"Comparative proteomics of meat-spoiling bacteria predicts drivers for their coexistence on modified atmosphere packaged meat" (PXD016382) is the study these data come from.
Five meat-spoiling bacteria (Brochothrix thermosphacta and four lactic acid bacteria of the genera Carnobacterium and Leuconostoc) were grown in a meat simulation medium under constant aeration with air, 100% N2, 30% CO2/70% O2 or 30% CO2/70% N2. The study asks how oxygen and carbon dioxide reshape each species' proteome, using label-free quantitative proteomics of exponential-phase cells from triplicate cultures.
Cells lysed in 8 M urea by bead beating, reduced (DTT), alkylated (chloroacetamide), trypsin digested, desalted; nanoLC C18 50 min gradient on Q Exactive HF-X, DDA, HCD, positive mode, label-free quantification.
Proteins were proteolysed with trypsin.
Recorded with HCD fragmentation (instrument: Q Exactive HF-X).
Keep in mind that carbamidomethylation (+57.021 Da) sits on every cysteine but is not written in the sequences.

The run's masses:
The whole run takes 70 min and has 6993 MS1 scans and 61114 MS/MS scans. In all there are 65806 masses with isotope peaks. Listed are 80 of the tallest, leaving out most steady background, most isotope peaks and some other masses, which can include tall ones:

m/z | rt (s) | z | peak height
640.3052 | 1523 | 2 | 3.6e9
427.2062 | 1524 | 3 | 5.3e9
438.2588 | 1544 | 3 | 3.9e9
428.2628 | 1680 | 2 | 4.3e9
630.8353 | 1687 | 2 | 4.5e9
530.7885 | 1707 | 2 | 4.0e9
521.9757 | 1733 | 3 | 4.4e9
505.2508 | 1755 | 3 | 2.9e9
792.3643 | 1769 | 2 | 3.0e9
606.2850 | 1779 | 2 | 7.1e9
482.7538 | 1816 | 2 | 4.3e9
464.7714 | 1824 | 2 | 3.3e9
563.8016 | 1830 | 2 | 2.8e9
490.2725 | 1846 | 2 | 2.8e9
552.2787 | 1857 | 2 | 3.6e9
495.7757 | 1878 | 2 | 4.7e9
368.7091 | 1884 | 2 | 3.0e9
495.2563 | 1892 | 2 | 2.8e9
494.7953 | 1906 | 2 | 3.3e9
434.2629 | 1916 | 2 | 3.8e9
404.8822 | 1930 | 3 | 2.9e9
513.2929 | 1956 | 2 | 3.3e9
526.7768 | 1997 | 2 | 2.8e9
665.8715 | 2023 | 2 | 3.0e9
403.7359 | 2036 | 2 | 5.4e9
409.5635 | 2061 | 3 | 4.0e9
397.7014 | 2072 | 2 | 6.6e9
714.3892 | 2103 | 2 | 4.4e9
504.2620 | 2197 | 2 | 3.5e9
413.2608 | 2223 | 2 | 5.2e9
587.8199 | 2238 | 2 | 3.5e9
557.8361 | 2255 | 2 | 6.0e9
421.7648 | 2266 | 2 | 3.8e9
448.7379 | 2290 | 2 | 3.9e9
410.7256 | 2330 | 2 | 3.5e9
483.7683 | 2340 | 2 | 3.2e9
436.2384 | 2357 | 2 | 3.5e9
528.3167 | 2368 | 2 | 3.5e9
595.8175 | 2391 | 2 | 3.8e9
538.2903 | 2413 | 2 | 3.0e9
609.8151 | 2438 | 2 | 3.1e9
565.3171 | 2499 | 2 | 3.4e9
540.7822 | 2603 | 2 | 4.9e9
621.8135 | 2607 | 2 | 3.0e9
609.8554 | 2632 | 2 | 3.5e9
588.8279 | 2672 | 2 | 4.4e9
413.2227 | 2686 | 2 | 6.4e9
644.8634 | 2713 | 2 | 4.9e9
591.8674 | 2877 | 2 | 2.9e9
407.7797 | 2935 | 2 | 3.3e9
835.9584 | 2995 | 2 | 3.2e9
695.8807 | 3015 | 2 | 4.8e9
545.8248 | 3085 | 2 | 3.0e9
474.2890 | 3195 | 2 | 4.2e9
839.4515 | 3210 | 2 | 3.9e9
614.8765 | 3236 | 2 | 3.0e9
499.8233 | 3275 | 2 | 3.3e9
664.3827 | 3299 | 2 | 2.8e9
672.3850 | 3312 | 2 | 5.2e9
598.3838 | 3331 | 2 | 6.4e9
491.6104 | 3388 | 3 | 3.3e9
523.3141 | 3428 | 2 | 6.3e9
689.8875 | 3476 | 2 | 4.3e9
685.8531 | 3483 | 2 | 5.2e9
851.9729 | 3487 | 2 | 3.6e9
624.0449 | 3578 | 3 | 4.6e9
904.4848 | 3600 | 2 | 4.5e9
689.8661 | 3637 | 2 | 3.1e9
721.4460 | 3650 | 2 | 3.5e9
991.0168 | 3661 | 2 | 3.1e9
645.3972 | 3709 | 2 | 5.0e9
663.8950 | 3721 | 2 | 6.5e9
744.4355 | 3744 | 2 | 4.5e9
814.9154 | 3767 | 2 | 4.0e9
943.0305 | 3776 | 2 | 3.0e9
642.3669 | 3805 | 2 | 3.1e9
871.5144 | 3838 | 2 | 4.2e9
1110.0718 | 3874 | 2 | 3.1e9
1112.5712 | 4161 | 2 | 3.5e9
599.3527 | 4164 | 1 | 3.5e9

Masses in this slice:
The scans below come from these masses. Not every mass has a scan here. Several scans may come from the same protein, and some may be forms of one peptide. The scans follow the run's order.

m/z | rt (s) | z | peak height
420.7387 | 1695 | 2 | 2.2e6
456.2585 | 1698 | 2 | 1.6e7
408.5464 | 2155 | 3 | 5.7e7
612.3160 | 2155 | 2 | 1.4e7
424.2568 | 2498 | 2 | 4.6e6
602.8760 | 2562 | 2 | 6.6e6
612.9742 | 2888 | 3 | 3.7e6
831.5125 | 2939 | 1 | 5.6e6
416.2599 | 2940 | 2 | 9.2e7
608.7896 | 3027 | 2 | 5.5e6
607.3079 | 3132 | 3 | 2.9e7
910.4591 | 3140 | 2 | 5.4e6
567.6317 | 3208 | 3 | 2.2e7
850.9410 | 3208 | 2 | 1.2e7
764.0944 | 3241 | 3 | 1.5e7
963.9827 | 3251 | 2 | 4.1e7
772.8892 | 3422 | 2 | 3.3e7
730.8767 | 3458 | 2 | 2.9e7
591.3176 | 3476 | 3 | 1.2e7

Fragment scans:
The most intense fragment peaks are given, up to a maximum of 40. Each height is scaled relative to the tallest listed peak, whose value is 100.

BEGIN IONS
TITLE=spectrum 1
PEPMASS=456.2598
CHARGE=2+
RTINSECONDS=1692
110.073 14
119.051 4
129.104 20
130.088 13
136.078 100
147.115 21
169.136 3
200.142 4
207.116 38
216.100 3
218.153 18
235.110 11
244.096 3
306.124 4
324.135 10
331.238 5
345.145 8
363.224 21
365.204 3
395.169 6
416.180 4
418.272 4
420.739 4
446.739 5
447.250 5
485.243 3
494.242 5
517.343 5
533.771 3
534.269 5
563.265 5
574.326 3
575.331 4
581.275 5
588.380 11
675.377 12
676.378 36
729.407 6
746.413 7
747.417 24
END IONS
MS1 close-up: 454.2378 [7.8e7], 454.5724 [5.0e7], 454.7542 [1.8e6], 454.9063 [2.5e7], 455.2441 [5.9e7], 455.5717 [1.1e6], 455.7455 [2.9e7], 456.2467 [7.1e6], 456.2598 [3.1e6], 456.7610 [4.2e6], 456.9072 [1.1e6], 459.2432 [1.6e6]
Rank 1: ADHAVSIAK, probability 0.99
From: Phosphate-specific transport system accessory protein PhoU (phoU, A0A2R7ZYM6)
Peak identities:
147.115: y1
363.224: y7(2+)
129.104: y1-18
218.153: y2
110.073: imm(H)
130.088: y1-17
588.380: y6
324.135: b3
395.169: b4
494.242: b5
581.275: b6
331.238: y3
447.250: parent-18(2+)
563.265: b6-18
517.343: y5
200.142: y2-18
306.124: b3-18
418.272: y4
420.739: y8(2+)

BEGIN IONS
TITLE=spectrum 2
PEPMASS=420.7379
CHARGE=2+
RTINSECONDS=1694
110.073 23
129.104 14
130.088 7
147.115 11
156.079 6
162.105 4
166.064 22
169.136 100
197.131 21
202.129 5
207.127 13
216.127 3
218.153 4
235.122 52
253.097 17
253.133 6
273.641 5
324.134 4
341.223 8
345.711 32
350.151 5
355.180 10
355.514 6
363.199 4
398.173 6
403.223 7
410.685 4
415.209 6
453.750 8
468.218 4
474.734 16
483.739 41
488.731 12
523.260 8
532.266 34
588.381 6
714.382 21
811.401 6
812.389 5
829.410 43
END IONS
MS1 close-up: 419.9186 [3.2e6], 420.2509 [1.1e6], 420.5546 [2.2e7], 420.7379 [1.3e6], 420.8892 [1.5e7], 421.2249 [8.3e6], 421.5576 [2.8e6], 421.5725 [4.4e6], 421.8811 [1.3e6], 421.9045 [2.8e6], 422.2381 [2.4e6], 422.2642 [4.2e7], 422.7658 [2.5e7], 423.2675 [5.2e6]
Relative to scan 1, the neutral mass is about 71.04 Da lighter. Recurring here: scan 1's y1, y2 and y6. Moved by the same mass: that scan's b3 to 253.097 (b2 here), b4 to 324.134 (b3 here).
Rank 1: DHAVSIAK, probability 0.55; else anything else, probability 0.45
From: Phosphate-specific transport system accessory protein PhoU (phoU, A0A2R7ZYM6), if the peptide is right
Peak identities:
110.073: imm(H)
253.097: b2
129.104: y1-18
147.115: y1
130.088: y1-17
588.381: y6
218.153: y2
324.134: b3

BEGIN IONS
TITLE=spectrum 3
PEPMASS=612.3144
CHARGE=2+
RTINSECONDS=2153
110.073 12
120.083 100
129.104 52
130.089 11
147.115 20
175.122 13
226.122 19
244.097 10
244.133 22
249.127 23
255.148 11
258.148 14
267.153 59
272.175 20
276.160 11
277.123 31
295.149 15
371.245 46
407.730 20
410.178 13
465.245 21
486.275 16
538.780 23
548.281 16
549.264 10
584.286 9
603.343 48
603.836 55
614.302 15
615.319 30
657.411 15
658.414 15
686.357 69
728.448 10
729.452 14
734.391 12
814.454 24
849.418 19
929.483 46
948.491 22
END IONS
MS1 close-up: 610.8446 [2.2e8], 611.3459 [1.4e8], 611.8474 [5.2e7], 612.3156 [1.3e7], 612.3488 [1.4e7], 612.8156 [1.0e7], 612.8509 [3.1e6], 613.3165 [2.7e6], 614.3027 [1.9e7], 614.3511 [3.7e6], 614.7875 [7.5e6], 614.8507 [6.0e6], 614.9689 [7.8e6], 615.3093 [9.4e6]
Rank 1: FFDKAEDVPR, probability 0.99
From: Glucosamine-6-phosphate deaminase (nagB, A0A2R7ZXV2)
Peak identities:
120.083: imm(F)
686.357: y6
267.153: a2
371.245: y3
929.483: y8
615.319: y5
814.454: y7
538.780: y9(2+)
244.133: internal-DK
465.245: y8(2+)
272.175: y2
407.730: y7(2+)
486.275: y4
295.149: b2
175.122: y1
410.178: b3
255.148: y2-17

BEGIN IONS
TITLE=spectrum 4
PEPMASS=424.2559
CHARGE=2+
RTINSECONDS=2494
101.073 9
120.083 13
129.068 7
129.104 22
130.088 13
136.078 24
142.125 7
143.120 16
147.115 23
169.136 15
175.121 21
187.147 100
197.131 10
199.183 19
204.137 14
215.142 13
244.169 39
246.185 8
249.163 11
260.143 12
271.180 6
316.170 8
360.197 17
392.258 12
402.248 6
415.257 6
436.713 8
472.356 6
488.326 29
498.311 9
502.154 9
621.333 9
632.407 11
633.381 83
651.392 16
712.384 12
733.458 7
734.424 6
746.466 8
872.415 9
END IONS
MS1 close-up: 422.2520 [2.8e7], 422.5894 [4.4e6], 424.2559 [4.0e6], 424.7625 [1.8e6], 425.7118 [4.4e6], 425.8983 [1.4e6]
Rank 1: M[Oxidation]DIIIVK, probability 0.75; else anything else, probability 0.25
From: Glucosamine-6-phosphate deaminase (nagB, A0A2R7ZXV2), if the peptide is right
Peak identities:
147.115: y1
130.088: y1-17
246.185: y2
472.356: y4

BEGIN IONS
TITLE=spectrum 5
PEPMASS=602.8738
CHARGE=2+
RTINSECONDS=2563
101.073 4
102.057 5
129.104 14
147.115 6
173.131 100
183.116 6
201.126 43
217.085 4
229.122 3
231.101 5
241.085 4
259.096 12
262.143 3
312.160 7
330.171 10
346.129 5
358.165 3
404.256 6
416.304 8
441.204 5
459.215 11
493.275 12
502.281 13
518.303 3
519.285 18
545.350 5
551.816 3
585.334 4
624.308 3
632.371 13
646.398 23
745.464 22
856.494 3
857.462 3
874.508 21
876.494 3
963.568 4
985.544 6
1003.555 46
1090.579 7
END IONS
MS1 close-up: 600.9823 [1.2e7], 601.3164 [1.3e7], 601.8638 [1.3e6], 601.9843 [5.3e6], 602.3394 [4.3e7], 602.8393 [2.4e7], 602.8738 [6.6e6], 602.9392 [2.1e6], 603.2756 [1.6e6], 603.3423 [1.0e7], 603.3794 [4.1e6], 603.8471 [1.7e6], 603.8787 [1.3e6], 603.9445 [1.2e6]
Rank 1: KIILIAYGEGK, probability 0.90
From: Glucosamine-6-phosphate deaminase (nagB, A0A2R7ZXV2)
Peak identities:
147.115: y1
963.568: y9
624.308: y6

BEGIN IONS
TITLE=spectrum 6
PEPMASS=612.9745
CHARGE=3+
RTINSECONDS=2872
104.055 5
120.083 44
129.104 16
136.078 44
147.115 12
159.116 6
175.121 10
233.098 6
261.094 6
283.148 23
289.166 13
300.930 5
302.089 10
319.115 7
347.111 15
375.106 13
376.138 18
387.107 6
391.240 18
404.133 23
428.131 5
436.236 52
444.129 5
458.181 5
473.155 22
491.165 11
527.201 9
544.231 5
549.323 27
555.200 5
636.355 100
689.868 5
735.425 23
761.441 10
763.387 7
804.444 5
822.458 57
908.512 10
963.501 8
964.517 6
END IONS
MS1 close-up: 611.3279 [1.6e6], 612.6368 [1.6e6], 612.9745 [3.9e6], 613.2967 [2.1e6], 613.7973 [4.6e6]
Rank 1: YFM[Oxidation]NENLFNQKPFK selected as M+1, probability 0.90
From: Glucosamine-6-phosphate deaminase (nagB, A0A2R7ZXV2)
Peak identities:
136.078: imm(Y)
120.083: imm(F)
283.148: a2
391.240: y3
129.104: y1-18
147.115: y1
908.512: y7
761.441: y6
763.387: y12(2+)
458.181: b3
555.200: b4-17
104.055: imm(M)
689.868: y11(2+)

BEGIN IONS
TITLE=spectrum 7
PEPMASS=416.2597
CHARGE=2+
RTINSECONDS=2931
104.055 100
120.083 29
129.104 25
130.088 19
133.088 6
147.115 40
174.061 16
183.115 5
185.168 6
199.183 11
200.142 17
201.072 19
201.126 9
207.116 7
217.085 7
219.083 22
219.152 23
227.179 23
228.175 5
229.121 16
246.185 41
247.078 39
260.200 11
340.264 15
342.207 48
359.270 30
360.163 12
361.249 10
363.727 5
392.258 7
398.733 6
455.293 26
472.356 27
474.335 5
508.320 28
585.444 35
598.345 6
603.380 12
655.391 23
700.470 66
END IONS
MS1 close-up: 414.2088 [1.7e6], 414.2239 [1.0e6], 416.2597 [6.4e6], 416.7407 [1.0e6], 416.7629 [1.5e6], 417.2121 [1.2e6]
Rank 1: MDIIIVK, probability 0.99
From: Glucosamine-6-phosphate deaminase (nagB, A0A2R7ZXV2)
Peak identities:
104.055: imm(M)
700.470: y6
342.207: internal-DII
246.185: y2
147.115: y1
247.078: b2
585.444: y5
359.270: y3
472.356: y4
455.293: internal-DIII
129.104: y1-18
227.179: internal-II
219.083: a2
130.088: y1-17
229.121: internal-DI
340.264: internal-III
360.163: b3
199.183: internal-II-28
201.126: internal-DI-28
228.175: y2-18

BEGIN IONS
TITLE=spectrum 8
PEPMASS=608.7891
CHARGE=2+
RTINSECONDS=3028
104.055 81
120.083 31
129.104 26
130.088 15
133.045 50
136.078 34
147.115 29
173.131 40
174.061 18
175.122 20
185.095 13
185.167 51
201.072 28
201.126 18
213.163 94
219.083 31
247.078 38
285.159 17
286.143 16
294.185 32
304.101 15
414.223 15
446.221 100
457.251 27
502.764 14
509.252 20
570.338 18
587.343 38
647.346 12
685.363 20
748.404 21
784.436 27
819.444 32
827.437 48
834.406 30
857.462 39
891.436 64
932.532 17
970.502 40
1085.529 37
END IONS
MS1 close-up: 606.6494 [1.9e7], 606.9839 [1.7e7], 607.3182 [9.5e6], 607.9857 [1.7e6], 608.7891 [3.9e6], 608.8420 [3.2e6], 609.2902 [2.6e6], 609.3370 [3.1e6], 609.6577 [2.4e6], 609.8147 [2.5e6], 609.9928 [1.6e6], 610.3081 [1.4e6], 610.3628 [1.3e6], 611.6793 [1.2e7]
Rank 1: MDGEVDLYFK, probability 0.99
From: Phosphate-specific transport system accessory protein PhoU (phoU, A0A2R7ZYM6)
Peak identities:
104.055: imm(M)
970.502: y8
247.078: b2
1085.529: y9
136.078: imm(Y)
294.185: y2
219.083: a2
120.083: imm(F)
147.115: y1
457.251: y3
784.436: y6
129.104: y1-18
685.363: y5
570.338: y4
286.143: internal-GEV
130.088: y1-17
304.101: b3

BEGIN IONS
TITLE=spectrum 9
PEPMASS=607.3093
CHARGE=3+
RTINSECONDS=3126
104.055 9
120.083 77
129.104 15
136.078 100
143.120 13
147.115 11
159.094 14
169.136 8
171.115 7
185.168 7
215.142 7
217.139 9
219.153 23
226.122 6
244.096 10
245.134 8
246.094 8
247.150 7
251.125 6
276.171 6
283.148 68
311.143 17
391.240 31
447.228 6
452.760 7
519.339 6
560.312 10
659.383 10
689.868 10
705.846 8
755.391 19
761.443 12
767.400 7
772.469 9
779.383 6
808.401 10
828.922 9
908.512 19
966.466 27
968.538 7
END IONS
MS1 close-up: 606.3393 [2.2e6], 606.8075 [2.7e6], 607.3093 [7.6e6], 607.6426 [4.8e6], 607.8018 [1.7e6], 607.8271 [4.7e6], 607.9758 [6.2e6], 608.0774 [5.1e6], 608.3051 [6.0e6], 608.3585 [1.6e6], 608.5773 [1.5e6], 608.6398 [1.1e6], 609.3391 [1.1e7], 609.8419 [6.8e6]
Rank 1: YFMNENLFNQKPFK, probability 0.99
From: Glucosamine-6-phosphate deaminase (nagB, A0A2R7ZXV2)
Peak identities:
136.078: imm(Y)
120.083: imm(F)
283.148: a2
391.240: y3
755.391: y12(2+)
908.512: y7
311.143: b2
129.104: y1-18
761.443: y6
147.115: y1
689.868: y11(2+)
244.096: internal-NE
104.055: imm(M)
828.922: y13(2+)
217.139: internal-PF-28
246.094: internal-MN
245.134: internal-PF
519.339: y4

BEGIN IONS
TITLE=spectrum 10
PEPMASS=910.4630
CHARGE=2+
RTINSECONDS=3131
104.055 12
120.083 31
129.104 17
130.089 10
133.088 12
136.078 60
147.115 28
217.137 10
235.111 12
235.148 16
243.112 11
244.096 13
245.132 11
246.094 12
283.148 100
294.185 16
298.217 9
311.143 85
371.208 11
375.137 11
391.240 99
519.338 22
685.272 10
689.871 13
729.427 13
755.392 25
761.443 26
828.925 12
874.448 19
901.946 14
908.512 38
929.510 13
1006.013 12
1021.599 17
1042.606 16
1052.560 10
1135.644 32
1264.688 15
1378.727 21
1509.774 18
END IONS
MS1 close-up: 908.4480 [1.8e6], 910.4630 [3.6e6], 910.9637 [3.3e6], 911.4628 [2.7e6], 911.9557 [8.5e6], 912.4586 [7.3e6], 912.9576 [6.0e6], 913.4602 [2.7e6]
Same neutral mass as scan 9, in a different charge state and at about the same time. Shared peaks include scan 9's y1, y3, y4, y6, y7, y11(2+), y12(2+) and y13(2+).
Rank 1: YFMNENLFNQKPFK, probability 0.99
From: Glucosamine-6-phosphate deaminase (nagB, A0A2R7ZXV2)
Peak identities:
283.148: a2
391.240: y3
311.143: b2
136.078: imm(Y)
908.512: y7
1135.644: y9
120.083: imm(F)
147.115: y1
761.443: y6
755.392: y12(2+)
519.338: y4
1378.727: y11
1509.774: y12
1021.599: y8
129.104: y1-18
294.185: y2
1264.688: y10
901.946: parent-17(2+)
689.871: y11(2+)
244.096: internal-NE
828.925: y13(2+)
246.094: internal-MN
104.055: imm(M)
245.132: internal-PF
243.112: internal-NQ
371.208: internal-NQK
375.137: internal-MNE
217.137: internal-PF-28
685.272: b5
130.089: y1-17

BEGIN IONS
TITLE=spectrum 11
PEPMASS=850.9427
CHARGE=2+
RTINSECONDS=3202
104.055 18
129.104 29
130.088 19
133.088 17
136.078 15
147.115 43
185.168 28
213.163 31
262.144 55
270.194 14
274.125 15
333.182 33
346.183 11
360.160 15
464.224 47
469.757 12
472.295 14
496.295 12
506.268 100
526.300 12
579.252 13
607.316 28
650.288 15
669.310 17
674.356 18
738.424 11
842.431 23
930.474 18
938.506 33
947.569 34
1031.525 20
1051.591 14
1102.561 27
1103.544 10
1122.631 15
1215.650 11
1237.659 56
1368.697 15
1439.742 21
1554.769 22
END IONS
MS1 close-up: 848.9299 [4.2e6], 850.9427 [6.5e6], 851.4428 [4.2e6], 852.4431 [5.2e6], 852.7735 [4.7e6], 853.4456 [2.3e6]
Rank 1: RIPEIEAEIADMADK, probability 0.99
From: Phosphate-specific transport system accessory protein PhoU (phoU, A0A2R7ZYM6)
Peak identities:
1237.659: b11
262.144: y2
464.224: y4
147.115: y1
938.506: b8
333.182: y3
129.104: y1-18
842.431: parent-17(2+)
1554.769: b14
1439.742: b13
130.088: y1-17
104.055: imm(M)
650.288: y6
1122.631: b10
1368.697: b12
1051.591: b9
270.194: b2
579.252: y5
526.300: b9(2+)
469.757: b8(2+)
496.295: b4
738.424: b6

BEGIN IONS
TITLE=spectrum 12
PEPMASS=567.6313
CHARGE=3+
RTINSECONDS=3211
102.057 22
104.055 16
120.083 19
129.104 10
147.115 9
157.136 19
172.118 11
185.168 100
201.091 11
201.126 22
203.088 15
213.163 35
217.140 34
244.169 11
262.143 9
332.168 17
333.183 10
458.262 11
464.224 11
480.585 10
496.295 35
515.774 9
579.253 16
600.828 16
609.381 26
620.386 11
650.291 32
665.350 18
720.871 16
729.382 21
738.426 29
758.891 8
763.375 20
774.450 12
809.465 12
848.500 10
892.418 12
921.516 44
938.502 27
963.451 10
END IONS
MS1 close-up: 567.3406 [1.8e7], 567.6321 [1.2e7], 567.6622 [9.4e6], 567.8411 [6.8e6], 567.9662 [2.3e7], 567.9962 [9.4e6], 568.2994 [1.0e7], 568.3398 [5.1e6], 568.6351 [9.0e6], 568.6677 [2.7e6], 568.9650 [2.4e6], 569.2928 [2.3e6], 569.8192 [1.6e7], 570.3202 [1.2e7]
The same neutral mass as scan 11, at another charge and at about the same time. The peaks in common include scan 11's b6, b8, y1, y2, y3, y4, y5 and y6.
Rank 1: RIPEIEAEIADMADK, probability 0.99
From: Phosphate-specific transport system accessory protein PhoU (phoU, A0A2R7ZYM6)
Peak identities:
496.295: b4
650.291: y6
738.426: b6
938.502: b8
609.381: b5
102.057: imm(E)
763.375: y7
104.055: imm(M)
579.253: y5
809.465: b7
892.418: y8
464.224: y4
333.183: y3
963.451: y9
129.104: y1-18
147.115: y1
262.143: y2

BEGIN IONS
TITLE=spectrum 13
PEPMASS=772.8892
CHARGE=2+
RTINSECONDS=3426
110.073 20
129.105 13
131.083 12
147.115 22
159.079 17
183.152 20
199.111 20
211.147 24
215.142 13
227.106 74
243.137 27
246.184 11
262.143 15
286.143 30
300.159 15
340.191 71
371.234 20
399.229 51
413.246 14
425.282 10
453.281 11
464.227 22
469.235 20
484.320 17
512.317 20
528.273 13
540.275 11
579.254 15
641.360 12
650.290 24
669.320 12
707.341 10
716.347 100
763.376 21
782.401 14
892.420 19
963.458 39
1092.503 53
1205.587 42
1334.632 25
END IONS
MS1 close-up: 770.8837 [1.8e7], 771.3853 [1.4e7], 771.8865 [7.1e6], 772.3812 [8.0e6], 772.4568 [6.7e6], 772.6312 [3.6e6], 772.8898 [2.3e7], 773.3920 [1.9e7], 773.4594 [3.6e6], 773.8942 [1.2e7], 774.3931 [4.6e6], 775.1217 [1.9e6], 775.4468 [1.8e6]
Against scan 11, this peptide measures about 156.11 Da lighter. Shared peaks include scan 11's y1, y2, y4, y5 and y6. Moved by the same mass: scan 11's b4 to 340.191 (b3 here), b8 to 782.401 (b7 here).
Rank 1: IPEIEAEIADMADK, probability 0.99
From: Phosphate-specific transport system accessory protein PhoU (phoU, A0A2R7ZYM6)
Peak identities:
716.347: y13(2+)
227.106: internal-PE
340.191: b3
1092.503: y10
1205.587: y11
963.458: y9
243.137: internal-EI
1334.632: y12
211.147: b2
650.290: y6
464.227: y4
147.115: y1
763.376: y7
199.111: internal-PE-28
469.235: internal-PEIE
183.152: a2
892.420: y8
300.159: internal-IAD
579.254: y5
262.143: y2
782.401: b7
129.105: y1-18
215.142: internal-EI-28
669.320: internal-PEIEAE
453.281: b4
540.275: internal-PEIEA
425.282: a4
707.341: y13-18(2+)

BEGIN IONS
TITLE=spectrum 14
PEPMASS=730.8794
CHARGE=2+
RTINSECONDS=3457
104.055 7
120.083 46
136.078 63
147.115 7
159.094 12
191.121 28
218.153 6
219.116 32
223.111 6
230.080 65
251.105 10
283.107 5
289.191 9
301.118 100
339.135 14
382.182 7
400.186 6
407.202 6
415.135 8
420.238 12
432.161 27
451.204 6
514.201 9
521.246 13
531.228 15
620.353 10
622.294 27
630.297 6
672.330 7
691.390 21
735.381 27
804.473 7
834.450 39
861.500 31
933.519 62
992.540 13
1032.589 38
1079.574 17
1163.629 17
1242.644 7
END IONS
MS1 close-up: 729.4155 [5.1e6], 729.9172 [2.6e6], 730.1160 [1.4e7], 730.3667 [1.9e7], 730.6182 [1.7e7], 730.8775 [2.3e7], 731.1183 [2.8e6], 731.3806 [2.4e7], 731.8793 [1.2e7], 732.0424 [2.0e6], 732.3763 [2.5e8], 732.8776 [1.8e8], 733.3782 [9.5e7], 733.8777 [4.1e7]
Rank 1: FAYSMGIASIMAAK, probability 0.99
From: Glucosamine-6-phosphate deaminase (nagB, A0A2R7ZXV2)
Peak identities:
136.078: imm(Y)
120.083: imm(F)
219.116: b2
861.500: y9
191.121: a2
691.390: y7
1079.574: y11
992.540: y10
620.353: y6
289.191: y3
147.115: y1
104.055: imm(M)
804.473: y8
1242.644: y12
382.182: b3
218.153: y2
451.204: b4-18

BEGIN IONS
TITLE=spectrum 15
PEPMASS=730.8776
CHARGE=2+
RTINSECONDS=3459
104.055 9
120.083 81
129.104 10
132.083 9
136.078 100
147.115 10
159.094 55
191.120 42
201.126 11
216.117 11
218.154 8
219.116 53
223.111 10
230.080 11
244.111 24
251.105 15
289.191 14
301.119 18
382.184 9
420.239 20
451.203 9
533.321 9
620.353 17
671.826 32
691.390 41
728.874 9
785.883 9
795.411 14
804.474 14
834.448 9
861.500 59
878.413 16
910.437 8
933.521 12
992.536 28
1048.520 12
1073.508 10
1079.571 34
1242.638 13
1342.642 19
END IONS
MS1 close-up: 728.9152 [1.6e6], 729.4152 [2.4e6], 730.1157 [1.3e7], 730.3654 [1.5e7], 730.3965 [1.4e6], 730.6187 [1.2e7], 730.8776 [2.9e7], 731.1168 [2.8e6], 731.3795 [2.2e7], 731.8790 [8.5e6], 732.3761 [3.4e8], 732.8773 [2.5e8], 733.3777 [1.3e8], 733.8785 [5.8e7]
The same precursor as scan 14 and at about the same time. Shared peaks include scan 14's y3, y6, y7, y8, y9, y10, y11 and y12.
Rank 1: FAYSMGIASIMAAK, probability 0.99
From: Glucosamine-6-phosphate deaminase (nagB, A0A2R7ZXV2)
Peak identities:
136.078: imm(Y)
120.083: imm(F)
861.500: y9
219.116: b2
191.120: a2
691.390: y7
1079.571: y11
992.536: y10
420.239: y4
620.353: y6
251.105: internal-YS
289.191: y3
804.474: y8
1242.638: y12
201.126: y2-17
129.104: y1-18
223.111: internal-YS-28
147.115: y1
382.184: b3
104.055: imm(M)
451.203: b4-18
533.321: y5
218.154: y2

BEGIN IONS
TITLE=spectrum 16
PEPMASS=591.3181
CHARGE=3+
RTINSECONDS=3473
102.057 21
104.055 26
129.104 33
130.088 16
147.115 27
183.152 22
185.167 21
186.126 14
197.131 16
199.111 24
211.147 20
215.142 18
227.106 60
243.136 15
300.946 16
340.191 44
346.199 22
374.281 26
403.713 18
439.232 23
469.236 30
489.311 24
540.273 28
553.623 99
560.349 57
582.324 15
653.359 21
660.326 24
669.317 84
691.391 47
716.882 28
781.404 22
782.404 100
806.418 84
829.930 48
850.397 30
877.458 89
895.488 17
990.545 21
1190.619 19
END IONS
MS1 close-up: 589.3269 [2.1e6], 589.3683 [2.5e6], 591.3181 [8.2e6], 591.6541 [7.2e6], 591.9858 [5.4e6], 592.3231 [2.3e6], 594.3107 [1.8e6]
Relative to scan 13, the neutral mass is about 227.17 Da heavier. The peaks in common include scan 13's b2, b3, b7 and y1. Shifted by that mass: that scan's y2 to 489.311 (y4 here), y4 to 691.391 (y6 here), y5 to 806.418 (y7 here), y6 to 877.458 (y8 here), y7 to 990.545 (y9 here).
Rank 1: IPEIEAEIADMADKVK, probability 0.99
From: Phosphate-specific transport system accessory protein PhoU (phoU, A0A2R7ZYM6)
Peak identities:
782.404: b7
553.623: y15(3+)
877.458: y8
806.418: y7
669.317: internal-PEIEAE
227.106: internal-PE
560.349: y5
829.930: y15(2+)
691.391: y6
340.191: b3
129.104: y1-18
469.236: internal-PEIE
716.882: y13(2+)
540.273: internal-PEIEA
147.115: y1
104.055: imm(M)
374.281: y3
489.311: y4
199.111: internal-PE-28
439.232: y8(2+)
781.404: y14(2+)
346.199: y6(2+)
183.152: a2
990.545: y9
653.359: b6
102.057: imm(E)
211.147: b2
1190.619: y11
215.142: internal-EI-28
403.713: y7(2+)
895.488: b8
130.088: y1-17
243.136: internal-EI
582.324: b5

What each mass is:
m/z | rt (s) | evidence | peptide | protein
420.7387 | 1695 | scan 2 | DHAVSIAK (uncertain) | phoU, if the peptide is right
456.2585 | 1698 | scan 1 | ADHAVSIAK | phoU
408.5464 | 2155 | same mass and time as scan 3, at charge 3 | FFDKAEDVPR | nagB
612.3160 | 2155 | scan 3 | FFDKAEDVPR | nagB
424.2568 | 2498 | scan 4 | M[Oxidation]DIIIVK (uncertain) | nagB, if the peptide is right
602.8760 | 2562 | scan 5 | KIILIAYGEGK | nagB
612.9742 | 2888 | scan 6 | YFM[Oxidation]NENLFNQKPFK selected as M+1 | nagB
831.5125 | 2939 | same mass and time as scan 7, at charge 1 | MDIIIVK | nagB
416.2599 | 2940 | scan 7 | MDIIIVK | nagB
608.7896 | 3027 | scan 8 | MDGEVDLYFK | phoU
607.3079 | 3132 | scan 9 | YFMNENLFNQKPFK | nagB
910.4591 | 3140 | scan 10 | YFMNENLFNQKPFK | nagB
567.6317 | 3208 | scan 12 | RIPEIEAEIADMADK | phoU
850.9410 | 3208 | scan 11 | RIPEIEAEIADMADK | phoU
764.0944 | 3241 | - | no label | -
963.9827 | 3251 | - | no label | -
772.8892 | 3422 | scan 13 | IPEIEAEIADMADK | phoU
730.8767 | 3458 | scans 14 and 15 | FAYSMGIASIMAAK | nagB
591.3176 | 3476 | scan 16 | IPEIEAEIADMADKVK | phoU

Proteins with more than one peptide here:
- Scans 1, 8, 11, 12, 13 and 16: 5 peptides of Phosphate-specific transport system accessory protein PhoU (phoU, A0A2R7ZYM6). These scans cover residues 94-102, 112-128 and 152-161 of its 222 residues. Scan 2 may belong here too.
- Scans 3, 5, 6, 7, 9, 10, 14 and 15: 5 peptides of Glucosamine-6-phosphate deaminase (nagB, A0A2R7ZXV2). These scans cover residues 1-7, 77-90 and 159-193 of its 234 residues. Scan 4 may belong here too.